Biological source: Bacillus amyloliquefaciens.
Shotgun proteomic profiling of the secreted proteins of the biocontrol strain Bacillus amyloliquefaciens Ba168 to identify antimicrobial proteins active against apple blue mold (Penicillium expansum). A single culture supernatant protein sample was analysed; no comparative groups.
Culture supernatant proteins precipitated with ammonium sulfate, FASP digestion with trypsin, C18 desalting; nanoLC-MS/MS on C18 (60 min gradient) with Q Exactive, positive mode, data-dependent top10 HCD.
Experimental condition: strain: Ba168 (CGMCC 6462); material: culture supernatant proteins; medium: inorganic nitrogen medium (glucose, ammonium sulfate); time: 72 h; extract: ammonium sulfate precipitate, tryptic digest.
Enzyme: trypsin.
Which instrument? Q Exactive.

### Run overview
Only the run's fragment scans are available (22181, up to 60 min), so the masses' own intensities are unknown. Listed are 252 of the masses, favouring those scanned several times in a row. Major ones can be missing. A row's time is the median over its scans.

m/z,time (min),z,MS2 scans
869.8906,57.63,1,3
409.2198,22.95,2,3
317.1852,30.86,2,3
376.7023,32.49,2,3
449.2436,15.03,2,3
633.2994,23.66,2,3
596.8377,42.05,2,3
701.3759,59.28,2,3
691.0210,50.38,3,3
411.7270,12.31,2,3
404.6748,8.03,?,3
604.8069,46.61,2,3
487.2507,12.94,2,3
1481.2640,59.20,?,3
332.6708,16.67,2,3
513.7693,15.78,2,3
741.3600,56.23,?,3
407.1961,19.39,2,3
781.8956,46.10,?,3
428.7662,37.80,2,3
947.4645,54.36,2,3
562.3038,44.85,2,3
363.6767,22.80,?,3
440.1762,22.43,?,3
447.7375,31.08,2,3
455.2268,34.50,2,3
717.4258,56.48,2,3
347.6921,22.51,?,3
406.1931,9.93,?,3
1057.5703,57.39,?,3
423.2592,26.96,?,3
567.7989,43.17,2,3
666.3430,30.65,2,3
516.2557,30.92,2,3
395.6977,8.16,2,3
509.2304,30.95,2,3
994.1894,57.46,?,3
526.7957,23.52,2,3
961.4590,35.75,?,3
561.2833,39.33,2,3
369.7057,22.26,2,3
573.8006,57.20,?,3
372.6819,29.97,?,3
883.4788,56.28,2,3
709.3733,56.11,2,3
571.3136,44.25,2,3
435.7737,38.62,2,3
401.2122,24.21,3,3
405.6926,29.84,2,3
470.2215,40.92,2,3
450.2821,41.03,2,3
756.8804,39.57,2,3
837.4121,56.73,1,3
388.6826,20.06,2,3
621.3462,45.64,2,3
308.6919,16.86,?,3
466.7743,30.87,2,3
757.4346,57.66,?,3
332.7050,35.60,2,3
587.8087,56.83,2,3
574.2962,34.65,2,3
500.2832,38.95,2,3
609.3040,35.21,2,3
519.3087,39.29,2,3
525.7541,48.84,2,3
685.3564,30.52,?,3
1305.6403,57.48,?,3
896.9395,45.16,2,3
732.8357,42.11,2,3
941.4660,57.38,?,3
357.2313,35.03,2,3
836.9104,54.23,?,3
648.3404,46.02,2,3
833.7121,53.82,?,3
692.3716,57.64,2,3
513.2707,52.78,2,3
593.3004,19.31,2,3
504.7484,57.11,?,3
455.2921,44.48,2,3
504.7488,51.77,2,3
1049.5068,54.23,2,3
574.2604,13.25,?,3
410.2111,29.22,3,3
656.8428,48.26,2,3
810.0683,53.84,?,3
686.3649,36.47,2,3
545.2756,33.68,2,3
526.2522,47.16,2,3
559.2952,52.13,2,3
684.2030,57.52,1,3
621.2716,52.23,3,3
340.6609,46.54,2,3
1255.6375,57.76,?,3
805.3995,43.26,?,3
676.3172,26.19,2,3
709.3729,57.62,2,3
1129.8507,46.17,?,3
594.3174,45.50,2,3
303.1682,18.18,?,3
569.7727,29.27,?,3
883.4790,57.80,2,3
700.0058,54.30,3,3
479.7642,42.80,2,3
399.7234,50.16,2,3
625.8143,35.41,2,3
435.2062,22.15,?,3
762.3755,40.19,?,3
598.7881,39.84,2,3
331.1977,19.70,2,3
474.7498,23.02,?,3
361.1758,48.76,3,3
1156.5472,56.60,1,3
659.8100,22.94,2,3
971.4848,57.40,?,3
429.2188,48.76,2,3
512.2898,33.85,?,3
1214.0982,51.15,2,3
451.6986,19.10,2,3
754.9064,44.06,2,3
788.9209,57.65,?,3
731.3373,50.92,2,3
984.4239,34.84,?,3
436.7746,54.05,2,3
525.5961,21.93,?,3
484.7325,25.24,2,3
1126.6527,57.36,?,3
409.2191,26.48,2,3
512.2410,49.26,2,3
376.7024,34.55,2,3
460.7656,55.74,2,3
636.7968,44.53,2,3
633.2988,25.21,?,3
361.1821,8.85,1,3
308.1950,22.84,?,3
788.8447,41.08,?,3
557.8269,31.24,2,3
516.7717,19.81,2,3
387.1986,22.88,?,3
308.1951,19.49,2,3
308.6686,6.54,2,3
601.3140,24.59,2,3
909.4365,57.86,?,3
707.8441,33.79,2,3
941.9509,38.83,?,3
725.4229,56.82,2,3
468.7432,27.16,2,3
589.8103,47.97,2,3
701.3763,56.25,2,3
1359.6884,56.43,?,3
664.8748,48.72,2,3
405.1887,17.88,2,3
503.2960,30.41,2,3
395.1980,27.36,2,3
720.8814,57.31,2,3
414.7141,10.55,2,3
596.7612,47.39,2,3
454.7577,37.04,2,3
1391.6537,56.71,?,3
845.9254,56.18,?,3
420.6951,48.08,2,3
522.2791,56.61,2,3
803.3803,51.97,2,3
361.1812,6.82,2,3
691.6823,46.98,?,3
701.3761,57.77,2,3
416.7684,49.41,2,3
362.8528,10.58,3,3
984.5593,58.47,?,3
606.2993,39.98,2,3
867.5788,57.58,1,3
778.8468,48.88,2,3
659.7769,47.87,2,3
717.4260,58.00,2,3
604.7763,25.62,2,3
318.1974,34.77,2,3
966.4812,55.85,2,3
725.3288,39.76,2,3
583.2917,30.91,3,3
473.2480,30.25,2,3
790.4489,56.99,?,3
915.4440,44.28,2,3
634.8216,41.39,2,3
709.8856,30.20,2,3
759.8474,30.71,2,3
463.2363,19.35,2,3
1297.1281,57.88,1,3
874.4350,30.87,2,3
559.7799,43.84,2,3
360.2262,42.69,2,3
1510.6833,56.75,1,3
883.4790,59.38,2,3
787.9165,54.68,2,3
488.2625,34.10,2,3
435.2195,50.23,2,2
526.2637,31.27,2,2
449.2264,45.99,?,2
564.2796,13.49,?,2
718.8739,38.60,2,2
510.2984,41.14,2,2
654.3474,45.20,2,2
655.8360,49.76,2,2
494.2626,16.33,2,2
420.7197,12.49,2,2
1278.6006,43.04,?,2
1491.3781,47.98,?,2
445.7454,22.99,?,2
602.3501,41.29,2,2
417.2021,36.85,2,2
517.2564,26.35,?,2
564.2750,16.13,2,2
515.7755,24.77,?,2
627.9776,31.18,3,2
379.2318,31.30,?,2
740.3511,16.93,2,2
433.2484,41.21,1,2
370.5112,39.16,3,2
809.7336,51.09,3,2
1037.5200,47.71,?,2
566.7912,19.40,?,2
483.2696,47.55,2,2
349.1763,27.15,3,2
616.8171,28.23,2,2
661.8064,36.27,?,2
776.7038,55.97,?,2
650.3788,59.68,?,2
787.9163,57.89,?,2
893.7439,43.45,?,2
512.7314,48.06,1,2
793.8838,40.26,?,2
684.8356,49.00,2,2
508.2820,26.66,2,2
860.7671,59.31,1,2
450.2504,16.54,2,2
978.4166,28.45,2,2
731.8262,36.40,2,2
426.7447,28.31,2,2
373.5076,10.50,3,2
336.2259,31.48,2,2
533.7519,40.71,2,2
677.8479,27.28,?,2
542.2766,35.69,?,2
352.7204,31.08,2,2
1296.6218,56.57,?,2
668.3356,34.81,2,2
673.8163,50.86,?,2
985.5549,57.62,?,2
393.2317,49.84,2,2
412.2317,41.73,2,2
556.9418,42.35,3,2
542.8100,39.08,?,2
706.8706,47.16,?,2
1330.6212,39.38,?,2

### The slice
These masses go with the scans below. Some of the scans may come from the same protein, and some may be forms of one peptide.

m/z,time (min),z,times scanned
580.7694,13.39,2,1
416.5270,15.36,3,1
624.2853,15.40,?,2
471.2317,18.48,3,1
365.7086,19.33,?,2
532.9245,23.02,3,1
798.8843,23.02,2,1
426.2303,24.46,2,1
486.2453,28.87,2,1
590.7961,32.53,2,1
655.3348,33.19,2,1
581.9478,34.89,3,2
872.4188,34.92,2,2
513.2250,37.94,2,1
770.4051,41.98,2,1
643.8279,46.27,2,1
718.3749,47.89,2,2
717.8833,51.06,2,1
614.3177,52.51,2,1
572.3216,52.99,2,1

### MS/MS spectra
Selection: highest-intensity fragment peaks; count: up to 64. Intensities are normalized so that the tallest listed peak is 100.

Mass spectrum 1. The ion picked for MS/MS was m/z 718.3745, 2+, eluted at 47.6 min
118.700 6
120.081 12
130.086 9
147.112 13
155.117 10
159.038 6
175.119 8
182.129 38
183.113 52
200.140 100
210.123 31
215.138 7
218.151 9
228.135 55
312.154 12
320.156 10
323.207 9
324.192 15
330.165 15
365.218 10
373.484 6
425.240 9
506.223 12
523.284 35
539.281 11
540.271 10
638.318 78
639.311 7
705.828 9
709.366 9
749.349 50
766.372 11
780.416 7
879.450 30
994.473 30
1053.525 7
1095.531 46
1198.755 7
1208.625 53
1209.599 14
Annotation:
imm F: 120.081
y(1)-NH3+: 130.086
y(1)+: 147.112
a(2)+: 200.140
b(2)-H2O+: 210.123
internal-LT: 215.138
y(2)+: 218.151
b(2)+: 228.135
internal-LTD-H2O: 312.154
b(3)-H2O+: 323.207
b(3)-NH3+: 324.192
internal-LTD: 330.165
y(3)+: 365.218
b(4)-NH3+: 425.240
y(5)+: 523.284
b(5)-H2O+: 539.281
b(5)-NH3+: 540.271
y(6)+: 638.318
parent-H2O++: 709.366
y(7)-NH3+: 749.349
y(7)+: 766.372
b(7)-H2O+: 780.416
y(8)+: 879.450
y(9)+: 994.473
b(10)-H2O+: 1053.525
y(10)+: 1095.531
y(11)+: 1208.625
Best hit: QVLTDIQN[Deamidated]GTFAK, 99%
Source protein: Ketol-acid reductoisomerase (NADP(+)) (ilvC, A0AAP3YD68)

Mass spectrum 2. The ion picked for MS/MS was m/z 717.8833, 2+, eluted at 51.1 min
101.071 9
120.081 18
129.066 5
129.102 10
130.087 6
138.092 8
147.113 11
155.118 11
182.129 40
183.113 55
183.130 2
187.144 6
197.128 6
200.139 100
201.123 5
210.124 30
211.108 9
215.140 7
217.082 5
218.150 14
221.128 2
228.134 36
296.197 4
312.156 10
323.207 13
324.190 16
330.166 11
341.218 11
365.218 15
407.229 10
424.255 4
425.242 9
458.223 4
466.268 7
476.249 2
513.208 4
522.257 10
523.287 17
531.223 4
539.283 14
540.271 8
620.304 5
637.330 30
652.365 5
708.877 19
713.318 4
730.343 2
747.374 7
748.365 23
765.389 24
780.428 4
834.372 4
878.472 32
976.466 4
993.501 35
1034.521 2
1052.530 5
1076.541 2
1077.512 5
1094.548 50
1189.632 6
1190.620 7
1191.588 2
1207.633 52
Against scan 1, the neutral mass is about 0.98 Da lighter. Recurring here: scan 1's b(2)+, y(1)+, y(2)+, y(3)+ and y(5)+. Moved by the same mass: scan 1's y(6)+ to 637.330, y(7)+ to 765.389, y(8)+ to 878.472, y(9)+ to 993.501, y(10)+ to 1094.548.
Annotation:
a(1)+: 101.071
imm F: 120.081
y(1)-H2O+: 129.102
y(1)-NH3+: 130.087
y(1)+: 147.113
internal-LT-CO: 187.144
internal-LT-H2O: 197.128
a(2)+: 200.139
y(2)-NH3+: 201.123
b(2)-H2O+: 210.124
b(2)-NH3+: 211.108
internal-LT: 215.140
internal-TD: 217.082
y(2)+: 218.150
b(2)+: 228.134
internal-LTD-H2O: 312.156
b(3)-H2O+: 323.207
b(3)-NH3+: 324.190
internal-LTD: 330.166
b(3)+: 341.218
y(3)+: 365.218
b(4)-H2O+: 424.255
b(4)-NH3+: 425.242
internal-TDIQ: 458.223
y(4)+: 466.268
y(5)+: 523.287
b(5)-H2O+: 539.283
b(5)-NH3+: 540.271
y(6)-NH3+: 620.304
y(6)+: 637.330
b(6)-H2O+: 652.365
parent-H2O++: 708.877
y(7)-H2O+: 747.374
y(7)-NH3+: 748.365
y(7)+: 765.389
b(7)-H2O+: 780.428
y(8)+: 878.472
y(9)-NH3+: 976.466
y(9)+: 993.501
b(10)-H2O+: 1052.530
y(10)-H2O+: 1076.541
y(10)-NH3+: 1077.512
y(10)+: 1094.548
y(11)+: 1207.633
Best hit: QVLTDIQNGTFAK, 99%
Source protein: Ketol-acid reductoisomerase (NADP(+)) (ilvC, A0AAP3YD68)

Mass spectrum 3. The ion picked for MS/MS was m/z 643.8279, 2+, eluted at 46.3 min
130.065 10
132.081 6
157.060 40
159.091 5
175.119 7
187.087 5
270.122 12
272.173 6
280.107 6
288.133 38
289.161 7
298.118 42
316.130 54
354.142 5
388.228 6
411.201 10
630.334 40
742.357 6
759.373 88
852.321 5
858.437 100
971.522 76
Annotation:
imm W: 159.091
y(1)+: 175.119
a(2)+: 288.133
y(2)+: 289.161
b(2)-H2O+: 298.118
b(2)+: 316.130
y(3)+: 388.228
b(3)-H2O+: 411.201
y(5)+: 630.334
y(6)-NH3+: 742.357
y(6)+: 759.373
y(7)+: 858.437
y(8)+: 971.522
Best hit: EWIVENQVNR, 99%
Source protein: Ketol-acid reductoisomerase (NADP(+)) (ilvC, A0AAP3YD68)

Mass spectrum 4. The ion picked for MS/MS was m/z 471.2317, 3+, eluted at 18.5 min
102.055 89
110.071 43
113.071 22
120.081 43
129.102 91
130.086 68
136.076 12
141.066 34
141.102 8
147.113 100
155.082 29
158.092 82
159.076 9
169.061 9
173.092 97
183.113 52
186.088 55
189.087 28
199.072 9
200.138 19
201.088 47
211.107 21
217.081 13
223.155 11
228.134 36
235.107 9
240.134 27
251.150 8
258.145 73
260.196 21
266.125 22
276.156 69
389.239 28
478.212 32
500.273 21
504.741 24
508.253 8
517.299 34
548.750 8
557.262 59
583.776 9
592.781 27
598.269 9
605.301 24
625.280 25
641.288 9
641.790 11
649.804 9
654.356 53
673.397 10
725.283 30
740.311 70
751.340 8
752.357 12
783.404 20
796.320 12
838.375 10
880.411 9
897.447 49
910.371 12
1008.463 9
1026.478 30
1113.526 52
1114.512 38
Annotation:
imm E: 102.055
imm H: 110.071
y(1)-H2O+: 129.102
y(1)-NH3+: 130.086
internal-AS-H2O: 141.066
y(1)+: 147.113
internal-NA-CO: 158.092
internal-AS: 159.076
internal-NA: 186.088
internal-SE-CO: 189.087
internal-SE-H2O: 199.072
a(2)+: 200.138
b(2)-NH3+: 211.107
internal-SE: 217.081
b(2)+: 228.134
y(2)-H2O+: 258.145
internal-HQ: 266.125
y(2)+: 276.156
y(3)+: 389.239
y(4)-NH3+: 500.273
y(8)-H2O++: 504.741
internal-EHQI: 508.253
y(4)+: 517.299
y(9)-NH3++: 548.750
y(9)++: 557.262
y(10)-H2O++: 583.776
y(10)++: 592.781
y(11)-NH3++: 641.288
y(11)-NH3++ iso1: 641.790
y(11)++: 649.804
y(5)+: 654.356
y(6)+: 783.404
y(7)-NH3+: 880.411
y(7)+: 897.447
y(8)+: 1026.478
y(9)+: 1113.526
Best hit: INASENEHQIEK, 99%
Source protein: Ketol-acid reductoisomerase (NADP(+)) (ilvC, A0AAP3YD68)

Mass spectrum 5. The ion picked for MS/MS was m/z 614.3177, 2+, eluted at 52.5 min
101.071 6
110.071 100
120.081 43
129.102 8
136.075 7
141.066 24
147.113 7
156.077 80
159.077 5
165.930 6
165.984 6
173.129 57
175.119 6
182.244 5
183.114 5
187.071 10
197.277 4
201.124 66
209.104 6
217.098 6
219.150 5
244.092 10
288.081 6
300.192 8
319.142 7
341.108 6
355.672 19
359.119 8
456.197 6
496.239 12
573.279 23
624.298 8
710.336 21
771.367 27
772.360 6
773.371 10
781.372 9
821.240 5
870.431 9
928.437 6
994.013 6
Annotation:
imm H: 110.071
imm F: 120.081
y(1)+: 156.077
a(2)+: 173.129
b(2)-H2O+: 183.114
b(2)+: 201.124
internal-AH: 209.104
b(3)+: 300.192
internal-GFN: 319.142
y(6)++: 355.672
internal-HGFN: 456.197
y(5)+: 573.279
y(6)+: 710.336
y(7)+: 781.372
y(8)+: 928.437
Best hit: SLVFAHGFNVH, 99%
Source protein: Ketol-acid reductoisomerase (NADP(+)) (ilvC, A0AAP3YD68)

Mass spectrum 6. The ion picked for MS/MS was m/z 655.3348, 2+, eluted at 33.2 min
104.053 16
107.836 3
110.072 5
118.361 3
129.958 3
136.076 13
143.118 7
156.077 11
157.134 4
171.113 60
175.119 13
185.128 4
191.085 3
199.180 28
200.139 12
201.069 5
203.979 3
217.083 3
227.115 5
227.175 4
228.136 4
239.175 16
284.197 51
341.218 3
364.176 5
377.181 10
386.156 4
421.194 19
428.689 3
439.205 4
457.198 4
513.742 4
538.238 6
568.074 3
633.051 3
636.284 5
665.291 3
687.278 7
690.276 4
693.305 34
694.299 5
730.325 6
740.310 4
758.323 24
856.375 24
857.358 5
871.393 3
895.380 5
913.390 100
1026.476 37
Annotation:
imm H: 110.072
imm Y: 136.076
a(2)+: 143.118
y(1)+: 156.077
internal-AI-CO: 157.134
b(2)+: 171.113
internal-AI: 185.128
internal-II-CO: 199.180
y(2)+: 227.115
internal-II: 227.175
b(3)+: 284.197
y(3)+: 364.176
y(4)+: 421.194
y(8)++: 428.689
y(9)++: 457.198
y(10)++: 513.742
y(6)+: 636.284
y(7)+: 693.305
y(8)+: 856.375
y(9)-H2O+: 895.380
y(9)+: 913.390
y(10)+: 1026.476
Best hit: VAIIGYGSQGHAH, 99%
Source protein: Ketol-acid reductoisomerase (NADP(+)) (ilvC, A0AAP3YD68)

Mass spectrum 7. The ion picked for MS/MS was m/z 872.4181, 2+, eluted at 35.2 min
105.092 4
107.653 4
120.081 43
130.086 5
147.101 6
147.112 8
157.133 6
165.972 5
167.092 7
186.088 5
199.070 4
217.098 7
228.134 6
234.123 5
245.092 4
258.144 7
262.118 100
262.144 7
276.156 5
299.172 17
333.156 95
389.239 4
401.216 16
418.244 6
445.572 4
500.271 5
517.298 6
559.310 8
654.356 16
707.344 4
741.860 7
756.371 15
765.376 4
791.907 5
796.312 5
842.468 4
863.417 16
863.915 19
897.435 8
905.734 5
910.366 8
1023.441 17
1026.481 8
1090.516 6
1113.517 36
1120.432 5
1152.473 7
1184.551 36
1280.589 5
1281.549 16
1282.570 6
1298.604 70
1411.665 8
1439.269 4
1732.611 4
Against scan 4, the neutral mass is about 332.15 Da heavier. Shared peaks include scan 4's y(1)+, y(2)+, y(3)+, y(4)+, y(5)+, y(7)+, y(8)+ and y(9)+.
Annotation:
imm F: 120.081
y(1)-NH3+: 130.086
y(1)+: 147.112
internal-NA: 186.088
internal-IN: 228.134
a(2)+: 234.123
b(2)-NH3+: 245.092
y(2)-H2O+: 258.144
b(2)+: 262.118
y(2)+: 276.156
internal-NAI: 299.172
b(3)+: 333.156
y(3)+: 389.239
y(4)-NH3+: 500.271
y(4)+: 517.298
y(5)+: 654.356
y(13)++: 741.860
parent-H2O++: 863.417
parent-NH3++: 863.915
y(7)+: 897.435
y(8)+: 1026.481
y(9)+: 1113.517
y(10)+: 1184.551
y(11)-H2O+: 1280.589
y(11)+: 1298.604
y(12)+: 1411.665
Best hit: FNAINASENEHQIEK, 99%
Source protein: Ketol-acid reductoisomerase (NADP(+)) (ilvC, A0AAP3YD68)

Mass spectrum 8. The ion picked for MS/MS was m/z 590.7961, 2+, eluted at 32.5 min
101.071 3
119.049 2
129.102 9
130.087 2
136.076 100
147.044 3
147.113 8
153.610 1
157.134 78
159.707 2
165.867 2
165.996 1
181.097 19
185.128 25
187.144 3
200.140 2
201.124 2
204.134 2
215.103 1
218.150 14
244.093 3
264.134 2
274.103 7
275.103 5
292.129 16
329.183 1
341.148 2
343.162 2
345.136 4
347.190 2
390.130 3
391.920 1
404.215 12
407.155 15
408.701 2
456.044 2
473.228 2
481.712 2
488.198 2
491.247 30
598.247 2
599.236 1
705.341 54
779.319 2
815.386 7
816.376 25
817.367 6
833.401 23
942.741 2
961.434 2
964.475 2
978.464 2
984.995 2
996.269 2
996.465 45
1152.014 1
Annotation:
imm Q: 101.071
y(1)-H2O+: 129.102
y(1)-NH3+: 130.087
imm Y: 136.076
y(1)+: 147.113
a(2)+: 157.134
b(2)+: 185.128
y(2)-H2O+: 200.140
y(2)-NH3+: 201.124
internal-DV: 215.103
y(2)+: 218.150
internal-QD: 244.093
internal-YQ-CO: 264.134
internal-SGE: 274.103
internal-YQ: 292.129
y(3)-H2O+: 329.183
internal-QDV: 343.162
y(3)+: 347.190
y(4)+: 404.215
internal-YQD: 407.155
y(5)+: 491.247
y(7)+: 705.341
y(8)-H2O+: 815.386
b(8)-NH3+: 817.367
y(8)+: 833.401
y(9)+: 996.465
Best hit: AIYQDVSGEAK, 99%
Source protein: Ketol-acid reductoisomerase (NADP(+)) (ilvC, A0AAP3YD68)

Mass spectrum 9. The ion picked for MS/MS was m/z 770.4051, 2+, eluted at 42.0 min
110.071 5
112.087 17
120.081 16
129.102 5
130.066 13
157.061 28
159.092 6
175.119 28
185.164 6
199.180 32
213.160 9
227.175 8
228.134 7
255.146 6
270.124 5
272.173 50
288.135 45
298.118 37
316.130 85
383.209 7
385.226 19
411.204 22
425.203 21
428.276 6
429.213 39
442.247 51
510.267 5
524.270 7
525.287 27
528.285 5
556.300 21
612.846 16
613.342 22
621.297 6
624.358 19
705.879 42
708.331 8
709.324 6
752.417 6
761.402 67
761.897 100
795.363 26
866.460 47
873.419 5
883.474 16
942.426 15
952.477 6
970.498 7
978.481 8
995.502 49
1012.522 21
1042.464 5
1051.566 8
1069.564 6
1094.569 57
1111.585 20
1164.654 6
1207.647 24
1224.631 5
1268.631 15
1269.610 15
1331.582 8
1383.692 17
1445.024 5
Relative to scan 3, the neutral mass is about 253.15 Da heavier. Shared peaks include scan 3's b(2)+ and y(1)+. Moved by the same mass: that scan's y(5)+ to 883.474 (y(7)+ here), y(6)+ to 1012.522 (y(8)+ here), y(7)+ to 1111.585 (y(9)+ here).
Annotation:
imm R-NH3: 112.087
imm W: 159.092
y(1)+: 175.119
internal-IV-CO: 185.164
internal-IV: 213.160
internal-QV: 228.134
y(2)-NH3+: 255.146
y(2)+: 272.173
a(2)+: 288.135
b(2)-H2O+: 298.118
b(2)+: 316.130
y(6)++: 385.226
b(3)-H2O+: 411.204
y(3)+: 428.276
b(3)+: 429.213
y(7)++: 442.247
b(4)-H2O+: 510.267
y(4)-NH3+: 525.287
b(4)+: 528.285
y(9)++: 556.300
y(10)++: 612.846
y(10)++ iso1: 613.342
y(5)-NH3+: 624.358
y(11)++: 705.879
y(6)-NH3+: 752.417
parent-H2O++: 761.402
parent-NH3++: 761.897
y(7)-NH3+: 866.460
y(7)+: 883.474
y(8)-NH3+: 995.502
y(8)+: 1012.522
y(9)-NH3+: 1094.569
y(9)+: 1111.585
y(10)-NH3+: 1207.647
b(10)+: 1268.631
Best hit: EWIVENQVNRPR, 99%
Source protein: Ketol-acid reductoisomerase (NADP(+)) (ilvC, A0AAP3YD68)

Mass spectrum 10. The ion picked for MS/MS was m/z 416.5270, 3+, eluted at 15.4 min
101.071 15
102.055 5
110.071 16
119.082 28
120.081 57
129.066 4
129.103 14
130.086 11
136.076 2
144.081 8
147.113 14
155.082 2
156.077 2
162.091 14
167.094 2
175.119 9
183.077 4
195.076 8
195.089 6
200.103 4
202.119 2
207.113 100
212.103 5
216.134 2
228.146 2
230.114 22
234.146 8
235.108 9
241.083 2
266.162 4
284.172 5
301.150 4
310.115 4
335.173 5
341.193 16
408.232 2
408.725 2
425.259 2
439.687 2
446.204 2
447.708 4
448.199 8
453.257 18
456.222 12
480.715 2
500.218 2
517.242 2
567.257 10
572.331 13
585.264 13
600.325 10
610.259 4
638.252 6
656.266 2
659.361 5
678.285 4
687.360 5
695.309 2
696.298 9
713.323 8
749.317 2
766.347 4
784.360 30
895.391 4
Annotation:
imm Q: 101.071
imm E: 102.055
imm H: 110.071
imm F: 120.081
y(1)-H2O+: 129.103
y(1)-NH3+: 130.086
y(1)+: 147.113
internal-GH-CO: 167.094
internal-GH: 195.089
internal-QA: 200.103
internal-TQ-CO: 202.119
a(2)+: 207.113
internal-TQ-H2O: 212.103
internal-TQ: 230.114
b(2)+: 235.108
y(2)-H2O+: 266.162
y(2)+: 284.172
internal-TQA: 301.150
internal-DGH: 310.115
y(3)+: 341.193
b(4)-H2O+: 446.204
y(8)-H2O++: 447.708
y(8)-NH3++: 448.199
y(4)+: 456.222
b(5)-H2O+: 517.242
y(5)-H2O+: 567.257
y(5)+: 585.264
y(6)-H2O+: 695.309
y(6)-NH3+: 696.298
y(6)+: 713.323
y(7)-H2O+: 766.347
y(7)+: 784.360
y(8)-NH3+: 895.391
Best hit: SFTQAQEDGHK, 99%
Source protein: Ketol-acid reductoisomerase (NADP(+)) (ilvC, A0AAP3YD68)

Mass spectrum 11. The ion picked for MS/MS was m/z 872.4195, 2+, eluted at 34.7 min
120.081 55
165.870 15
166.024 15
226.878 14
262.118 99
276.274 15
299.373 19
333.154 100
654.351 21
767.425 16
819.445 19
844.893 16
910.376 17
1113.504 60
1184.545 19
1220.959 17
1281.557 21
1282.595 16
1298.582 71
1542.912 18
Same precursor as scan 7. Shared peaks include scan 7's b(2)+, b(3)+, y(5)+, y(9)+, y(10)+ and y(11)+.
Annotation:
imm F: 120.081
b(2)+: 262.118
b(3)+: 333.154
y(5)+: 654.351
y(9)+: 1113.504
y(10)+: 1184.545
y(11)-NH3+: 1281.557
y(11)+: 1298.582
Best hit: FNAINASENEHQIEK, 90%
Source protein: Ketol-acid reductoisomerase (NADP(+)) (ilvC, A0AAP3YD68)

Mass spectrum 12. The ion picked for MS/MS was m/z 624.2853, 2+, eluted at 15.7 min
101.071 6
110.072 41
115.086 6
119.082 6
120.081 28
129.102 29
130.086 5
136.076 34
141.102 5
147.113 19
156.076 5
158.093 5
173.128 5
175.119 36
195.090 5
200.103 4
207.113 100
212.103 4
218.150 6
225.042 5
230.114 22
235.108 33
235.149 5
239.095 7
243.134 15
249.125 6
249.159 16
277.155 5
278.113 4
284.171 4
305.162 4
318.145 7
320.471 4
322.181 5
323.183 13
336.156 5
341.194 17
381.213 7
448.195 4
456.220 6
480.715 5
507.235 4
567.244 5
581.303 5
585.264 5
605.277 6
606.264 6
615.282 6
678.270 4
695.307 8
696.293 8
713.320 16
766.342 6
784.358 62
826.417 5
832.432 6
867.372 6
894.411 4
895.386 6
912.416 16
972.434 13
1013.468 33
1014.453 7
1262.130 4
Same neutral mass as scan 10, in a different charge state and at about the same time. The peaks in common include scan 10's b(2)+, y(1)+, y(2)+, y(3)+, y(4)+, y(5)+, y(6)+ and y(7)+.
Annotation:
imm Q: 101.071
imm H: 110.072
imm F: 120.081
y(1)-H2O+: 129.102
y(1)-NH3+: 130.086
y(1)+: 147.113
internal-GH: 195.090
internal-QA: 200.103
a(2)+: 207.113
internal-TQ-H2O: 212.103
internal-TQ: 230.114
b(2)+: 235.108
internal-FT: 249.125
y(2)+: 284.171
b(3)-H2O+: 318.145
y(3)-H2O+: 323.183
b(3)+: 336.156
y(3)+: 341.194
y(8)-NH3++: 448.195
y(4)+: 456.220
y(9)++: 507.235
y(5)-H2O+: 567.244
y(5)+: 585.264
parent-H2O++: 615.282
y(6)-H2O+: 695.307
y(6)-NH3+: 696.293
y(6)+: 713.320
y(7)-H2O+: 766.342
y(7)+: 784.358
y(8)-H2O+: 894.411
y(8)-NH3+: 895.386
y(8)+: 912.416
y(9)+: 1013.468
Best hit: SFTQAQEDGHK, 99%
Source protein: Ketol-acid reductoisomerase (NADP(+)) (ilvC, A0AAP3YD68)

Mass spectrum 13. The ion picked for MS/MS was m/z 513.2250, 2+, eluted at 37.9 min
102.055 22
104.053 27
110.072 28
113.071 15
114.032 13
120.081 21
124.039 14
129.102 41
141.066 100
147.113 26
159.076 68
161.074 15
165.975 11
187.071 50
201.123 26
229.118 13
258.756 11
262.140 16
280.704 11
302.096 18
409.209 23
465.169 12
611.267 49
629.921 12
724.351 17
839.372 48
Annotation:
imm E: 102.055
imm F: 120.081
y(1)-H2O+: 129.102
y(1)+: 147.113
a(2)+: 159.076
b(2)+: 187.071
internal-LS: 201.123
internal-DL: 229.118
y(2)+: 262.140
b(3)+: 302.096
y(3)+: 409.209
y(5)+: 611.267
y(6)+: 724.351
y(7)+: 839.372
Best hit: GEDLSDFDK, 99%
Source protein: Serine--tRNA ligase (serS, Q659K7)

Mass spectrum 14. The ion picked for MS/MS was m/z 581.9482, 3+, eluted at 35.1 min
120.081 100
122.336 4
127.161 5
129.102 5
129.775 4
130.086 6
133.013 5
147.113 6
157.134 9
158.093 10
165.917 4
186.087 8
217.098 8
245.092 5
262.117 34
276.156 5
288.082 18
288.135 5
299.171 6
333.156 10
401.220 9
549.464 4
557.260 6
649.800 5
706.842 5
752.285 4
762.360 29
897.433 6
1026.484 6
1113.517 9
The same neutral mass as scan 7, in a different charge state and at about the same time. Recurring here: that scan's b(2)+, b(3)+, y(1)+, y(2)+, y(7)+, y(8)+ and y(9)+.
Annotation:
imm F: 120.081
y(1)-H2O+: 129.102
y(1)-NH3+: 130.086
y(1)+: 147.113
internal-NA-CO: 158.093
internal-NA: 186.087
b(2)-NH3+: 245.092
b(2)+: 262.117
y(2)+: 276.156
internal-NAI: 299.171
b(3)+: 333.156
y(9)++: 557.260
y(11)++: 649.800
y(7)+: 897.433
y(8)+: 1026.484
y(9)+: 1113.517
Best hit: FNAINASENEHQIEK, 99%
Source protein: Ketol-acid reductoisomerase (NADP(+)) (ilvC, A0AAP3YD68)

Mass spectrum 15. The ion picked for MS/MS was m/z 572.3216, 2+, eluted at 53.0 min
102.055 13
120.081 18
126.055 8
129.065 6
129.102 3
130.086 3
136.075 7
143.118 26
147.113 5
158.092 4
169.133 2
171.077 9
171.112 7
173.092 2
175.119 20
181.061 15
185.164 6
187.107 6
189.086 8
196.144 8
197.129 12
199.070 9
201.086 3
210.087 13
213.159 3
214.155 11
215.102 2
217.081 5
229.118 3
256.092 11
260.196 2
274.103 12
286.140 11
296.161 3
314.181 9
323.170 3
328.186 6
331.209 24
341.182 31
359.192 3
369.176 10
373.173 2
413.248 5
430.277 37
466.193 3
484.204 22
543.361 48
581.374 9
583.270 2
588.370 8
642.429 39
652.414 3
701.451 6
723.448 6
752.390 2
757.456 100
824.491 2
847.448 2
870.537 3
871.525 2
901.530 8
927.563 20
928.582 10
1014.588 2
Annotation:
a(1)+: 102.055
internal-GI-CO: 143.118
y(1)-NH3+: 158.092
internal-GI: 171.112
y(1)+: 175.119
internal-VI-CO: 185.164
internal-DV-CO: 187.107
a(2)+: 189.086
b(2)-H2O+: 199.070
internal-VI: 213.159
internal-DV: 215.102
b(2)+: 217.081
internal-ID: 229.118
b(3)-H2O+: 256.092
b(3)+: 274.103
internal-GID: 286.140
y(3)-NH3+: 314.181
internal-IDV: 328.186
y(3)+: 331.209
b(4)-H2O+: 369.176
internal-SGID: 373.173
y(4)-NH3+: 413.248
y(4)+: 430.277
b(5)-H2O+: 484.204
y(5)+: 543.361
b(6)-H2O+: 583.270
y(6)+: 642.429
y(7)+: 757.456
y(8)+: 870.537
y(9)+: 927.563
y(10)+: 1014.588
Best hit: ESGIDVIVGVR, 99%
Source protein: Ketol-acid reductoisomerase (NADP(+)) (ilvC, A0AAP3YD68)

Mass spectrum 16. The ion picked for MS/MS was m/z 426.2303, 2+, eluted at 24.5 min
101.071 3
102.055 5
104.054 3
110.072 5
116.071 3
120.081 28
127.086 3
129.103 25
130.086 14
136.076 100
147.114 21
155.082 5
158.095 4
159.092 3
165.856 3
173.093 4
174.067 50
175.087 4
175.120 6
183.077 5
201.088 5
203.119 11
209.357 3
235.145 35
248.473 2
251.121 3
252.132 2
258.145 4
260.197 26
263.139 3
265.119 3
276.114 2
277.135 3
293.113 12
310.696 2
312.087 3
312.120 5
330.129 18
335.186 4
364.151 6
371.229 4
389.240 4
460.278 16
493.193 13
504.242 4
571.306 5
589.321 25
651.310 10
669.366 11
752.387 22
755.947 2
Annotation:
imm E: 102.055
y(1)-H2O+: 129.103
y(1)-NH3+: 130.086
imm Y: 136.076
y(1)+: 147.114
internal-EA-CO: 173.093
internal-EA-H2O: 183.077
internal-EA: 201.088
a(2)+: 235.145
y(2)+: 260.197
b(2)+: 263.139
internal-YE-CO: 265.119
internal-YE: 293.113
internal-EAE-H2O: 312.120
internal-EAE: 330.129
internal-YEA: 364.151
y(3)-H2O+: 371.229
y(3)+: 389.240
y(4)+: 460.278
internal-YEAE: 493.193
y(5)-H2O+: 571.306
y(5)+: 589.321
y(6)+: 752.387
Best hit: VYEAEIK, 99%
Source protein: a variant or close relative of Ketol-acid reductoisomerase (NADP(+)) (ilvC, A0AAP3YD68)

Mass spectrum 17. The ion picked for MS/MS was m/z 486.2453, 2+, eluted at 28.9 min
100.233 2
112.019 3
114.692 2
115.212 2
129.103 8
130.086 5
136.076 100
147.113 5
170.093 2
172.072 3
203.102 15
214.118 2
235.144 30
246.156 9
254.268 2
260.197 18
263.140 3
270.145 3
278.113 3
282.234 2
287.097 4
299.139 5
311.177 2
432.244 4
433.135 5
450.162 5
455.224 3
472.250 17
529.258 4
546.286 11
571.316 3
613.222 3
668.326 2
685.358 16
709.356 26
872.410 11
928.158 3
Annotation:
y(1)-H2O+: 129.103
y(1)-NH3+: 130.086
imm Y: 136.076
y(1)+: 147.113
internal-NG: 172.072
a(2)+: 235.144
y(2)+: 260.197
b(2)+: 263.140
internal-YN: 278.113
internal-NGD: 287.097
y(4)+: 432.244
internal-YNGD: 450.162
y(5)-NH3+: 529.258
y(5)+: 546.286
y(6)+: 709.356
y(7)+: 872.410
Best hit: VYYNGDIK, 99%
Source protein: Ketol-acid reductoisomerase (NADP(+)) (ilvC, A0AAP3YD68)

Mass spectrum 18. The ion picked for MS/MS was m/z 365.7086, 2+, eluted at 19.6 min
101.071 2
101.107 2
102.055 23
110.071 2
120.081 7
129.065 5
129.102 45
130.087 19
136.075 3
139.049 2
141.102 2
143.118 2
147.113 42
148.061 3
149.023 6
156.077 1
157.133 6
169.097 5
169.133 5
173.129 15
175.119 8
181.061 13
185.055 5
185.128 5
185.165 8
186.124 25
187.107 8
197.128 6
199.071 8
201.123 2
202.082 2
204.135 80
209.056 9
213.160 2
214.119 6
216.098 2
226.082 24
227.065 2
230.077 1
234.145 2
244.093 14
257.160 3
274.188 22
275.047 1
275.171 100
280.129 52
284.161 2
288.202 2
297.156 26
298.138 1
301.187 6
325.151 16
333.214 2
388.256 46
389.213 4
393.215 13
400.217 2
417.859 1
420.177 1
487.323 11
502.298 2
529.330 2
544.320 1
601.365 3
Annotation:
internal-AG-CO: 101.071
imm K: 101.107
a(1)+: 102.055
internal-AG: 129.065
y(1)-H2O+: 129.102
y(1)-NH3+: 130.087
y(1)+: 147.113
internal-LA-CO: 157.133
internal-LA: 185.128
internal-VL-CO: 185.165
y(2)-H2O+: 186.124
y(2)-NH3+: 187.107
y(2)+: 204.135
internal-VL: 213.160
internal-NV: 214.119
a(2)+: 216.098
b(2)-H2O+: 226.082
b(2)-NH3+: 227.065
b(2)+: 244.093
y(3)-H2O+: 257.160
y(3)+: 275.171
y(6)++: 301.187
b(3)-H2O+: 325.151
y(4)+: 388.256
y(5)+: 487.323
y(6)+: 601.365
Best hit: ENVLAGK, 99%
Source protein: Ketol-acid reductoisomerase (NADP(+)) (ilvC, A0AAP3YD68)

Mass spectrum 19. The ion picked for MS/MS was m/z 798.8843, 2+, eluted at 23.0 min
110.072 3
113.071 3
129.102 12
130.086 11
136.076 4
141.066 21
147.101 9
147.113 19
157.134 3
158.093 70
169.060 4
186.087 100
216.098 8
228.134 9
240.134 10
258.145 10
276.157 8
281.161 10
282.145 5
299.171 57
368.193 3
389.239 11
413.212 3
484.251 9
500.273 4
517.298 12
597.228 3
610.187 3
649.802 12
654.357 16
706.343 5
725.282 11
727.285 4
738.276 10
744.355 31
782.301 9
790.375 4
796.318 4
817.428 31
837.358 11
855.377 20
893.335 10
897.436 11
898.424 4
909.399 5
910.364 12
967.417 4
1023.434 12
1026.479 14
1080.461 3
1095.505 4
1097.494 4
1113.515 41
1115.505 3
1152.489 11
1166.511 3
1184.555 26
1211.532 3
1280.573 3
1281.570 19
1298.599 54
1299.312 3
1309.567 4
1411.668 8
Compared with scan 7, the neutral mass is about 147.07 Da lighter. Shared peaks include that scan's y(4)+, y(5)+, y(7)+, y(8)+, y(9)+, y(10)+, y(11)+ and y(12)+. Shifted by that mass: that scan's b(3)+ to 186.087 (b(2)+ here).
Annotation:
imm H: 110.072
y(1)-H2O+: 129.102
y(1)-NH3+: 130.086
y(1)+: 147.113
a(2)+: 158.093
b(2)-NH3+: 169.060
b(2)+: 186.087
internal-IN: 228.134
y(2)-H2O+: 258.145
y(2)+: 276.157
b(3)-H2O+: 281.161
b(3)-NH3+: 282.145
b(3)+: 299.171
y(3)+: 389.239
b(4)+: 413.212
b(5)+: 484.251
y(4)-NH3+: 500.273
y(4)+: 517.298
y(11)++: 649.802
y(5)+: 654.357
y(12)++: 706.343
parent-NH3++: 790.375
y(7)+: 897.436
y(8)+: 1026.479
b(10)+: 1080.461
y(9)-H2O+: 1095.505
y(9)+: 1113.515
y(10)+: 1184.555
y(11)-H2O+: 1280.573
y(11)-NH3+: 1281.570
y(11)+: 1298.599
y(12)+: 1411.668
Best hit: NAINASENEHQIEK, 99%
Source protein: Ketol-acid reductoisomerase (NADP(+)) (ilvC, A0AAP3YD68)

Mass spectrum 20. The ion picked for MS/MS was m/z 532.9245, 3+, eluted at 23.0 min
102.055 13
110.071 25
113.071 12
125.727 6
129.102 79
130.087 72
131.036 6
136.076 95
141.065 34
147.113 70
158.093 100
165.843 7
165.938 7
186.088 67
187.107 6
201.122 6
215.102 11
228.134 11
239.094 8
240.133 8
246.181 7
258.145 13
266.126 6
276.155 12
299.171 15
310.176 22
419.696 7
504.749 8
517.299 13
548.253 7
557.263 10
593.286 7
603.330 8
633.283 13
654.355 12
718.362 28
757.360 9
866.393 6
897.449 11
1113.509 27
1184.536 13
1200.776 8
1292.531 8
Same neutral mass as scan 19, at another charge and at about the same time. Recurring here: that scan's b(2)+, b(3)+, y(1)+, y(2)+, y(4)+, y(5)+, y(7)+ and y(9)+.
Annotation:
imm E: 102.055
imm H: 110.071
y(1)-H2O+: 129.102
y(1)-NH3+: 130.087
y(1)+: 147.113
a(2)+: 158.093
b(2)+: 186.088
internal-IN: 228.134
y(2)-H2O+: 258.145
internal-HQ: 266.126
y(2)+: 276.155
b(3)+: 299.171
y(4)+: 517.299
y(9)-H2O++: 548.253
y(9)++: 557.263
y(5)+: 654.355
y(7)+: 897.449
y(9)+: 1113.509
Best hit: NAINASENEHQIEK, 99%
Source protein: Ketol-acid reductoisomerase (NADP(+)) (ilvC, A0AAP3YD68)

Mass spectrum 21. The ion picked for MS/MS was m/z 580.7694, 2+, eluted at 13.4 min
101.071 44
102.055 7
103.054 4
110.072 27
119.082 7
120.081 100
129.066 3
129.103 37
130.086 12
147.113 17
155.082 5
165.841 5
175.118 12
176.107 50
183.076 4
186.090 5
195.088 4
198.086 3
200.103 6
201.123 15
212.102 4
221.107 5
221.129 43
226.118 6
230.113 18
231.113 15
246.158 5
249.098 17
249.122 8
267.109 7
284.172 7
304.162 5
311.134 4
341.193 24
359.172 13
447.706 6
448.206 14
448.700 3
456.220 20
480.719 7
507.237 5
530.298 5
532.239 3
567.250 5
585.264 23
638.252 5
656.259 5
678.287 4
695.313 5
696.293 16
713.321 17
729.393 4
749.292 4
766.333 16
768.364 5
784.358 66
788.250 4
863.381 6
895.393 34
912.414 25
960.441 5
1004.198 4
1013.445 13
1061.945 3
Compared with scan 12, the neutral mass is about 87.03 Da lighter. The peaks in common include that scan's y(2)+, y(3)+, y(4)+, y(5)+, y(6)+, y(7)+, y(8)+ and y(9)++. Shifted by that mass: that scan's b(3)+ to 249.122 (b(2)+ here).
Annotation:
imm Q: 101.071
imm E: 102.055
imm H: 110.072
imm F: 120.081
y(1)-H2O+: 129.103
y(1)-NH3+: 130.086
y(1)+: 147.113
internal-GH: 195.088
internal-QA: 200.103
internal-TQ-H2O: 212.102
a(2)+: 221.129
internal-TQ: 230.113
b(2)-H2O+: 231.113
b(2)+: 249.122
y(2)+: 284.172
y(3)+: 341.193
b(3)-H2O+: 359.172
y(8)-H2O++: 447.706
y(8)-NH3++: 448.206
y(4)+: 456.220
y(9)++: 507.237
y(5)-H2O+: 567.250
y(5)+: 585.264
y(6)-H2O+: 695.313
y(6)-NH3+: 696.293
y(6)+: 713.321
y(7)+: 784.358
y(8)-NH3+: 895.393
y(8)+: 912.414
Best hit: FTQAQEDGHK, 99%
Source protein: Ketol-acid reductoisomerase (NADP(+)) (ilvC, A0AAP3YD68)

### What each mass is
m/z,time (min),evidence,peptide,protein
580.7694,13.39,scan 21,FTQAQEDGHK,ilvC
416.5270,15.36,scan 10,SFTQAQEDGHK,ilvC
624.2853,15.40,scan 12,SFTQAQEDGHK,ilvC
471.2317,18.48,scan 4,INASENEHQIEK,ilvC
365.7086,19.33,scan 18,ENVLAGK,ilvC
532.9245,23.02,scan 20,NAINASENEHQIEK,ilvC
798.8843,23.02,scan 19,NAINASENEHQIEK,ilvC
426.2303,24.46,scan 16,VYEAEIK,a variant or close relative of ilvC
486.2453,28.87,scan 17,VYYNGDIK,ilvC
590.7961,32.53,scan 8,AIYQDVSGEAK,ilvC
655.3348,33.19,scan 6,VAIIGYGSQGHAH,ilvC
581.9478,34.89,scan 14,FNAINASENEHQIEK,ilvC
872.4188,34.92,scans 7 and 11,FNAINASENEHQIEK,ilvC
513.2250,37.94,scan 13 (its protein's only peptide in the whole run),GEDLSDFDK,serS (rests on one peptide)
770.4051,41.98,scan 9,EWIVENQVNRPR,ilvC
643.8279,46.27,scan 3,EWIVENQVNR,ilvC
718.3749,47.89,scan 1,QVLTDIQN[Deamidated]GTFAK,ilvC
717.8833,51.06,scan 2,QVLTDIQNGTFAK,ilvC
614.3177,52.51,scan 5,SLVFAHGFNVH,ilvC
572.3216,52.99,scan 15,ESGIDVIVGVR,ilvC

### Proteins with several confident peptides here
- Scans 1, 2, 3, 4, 5, 6, 7, 8, 9, 10, 11, 12, 14, 15, 16, 17, 18, 19, 20 and 21: 15 peptides of Ketol-acid reductoisomerase (NADP(+)) (ilvC, A0AAP3YD68) or of its close relatives.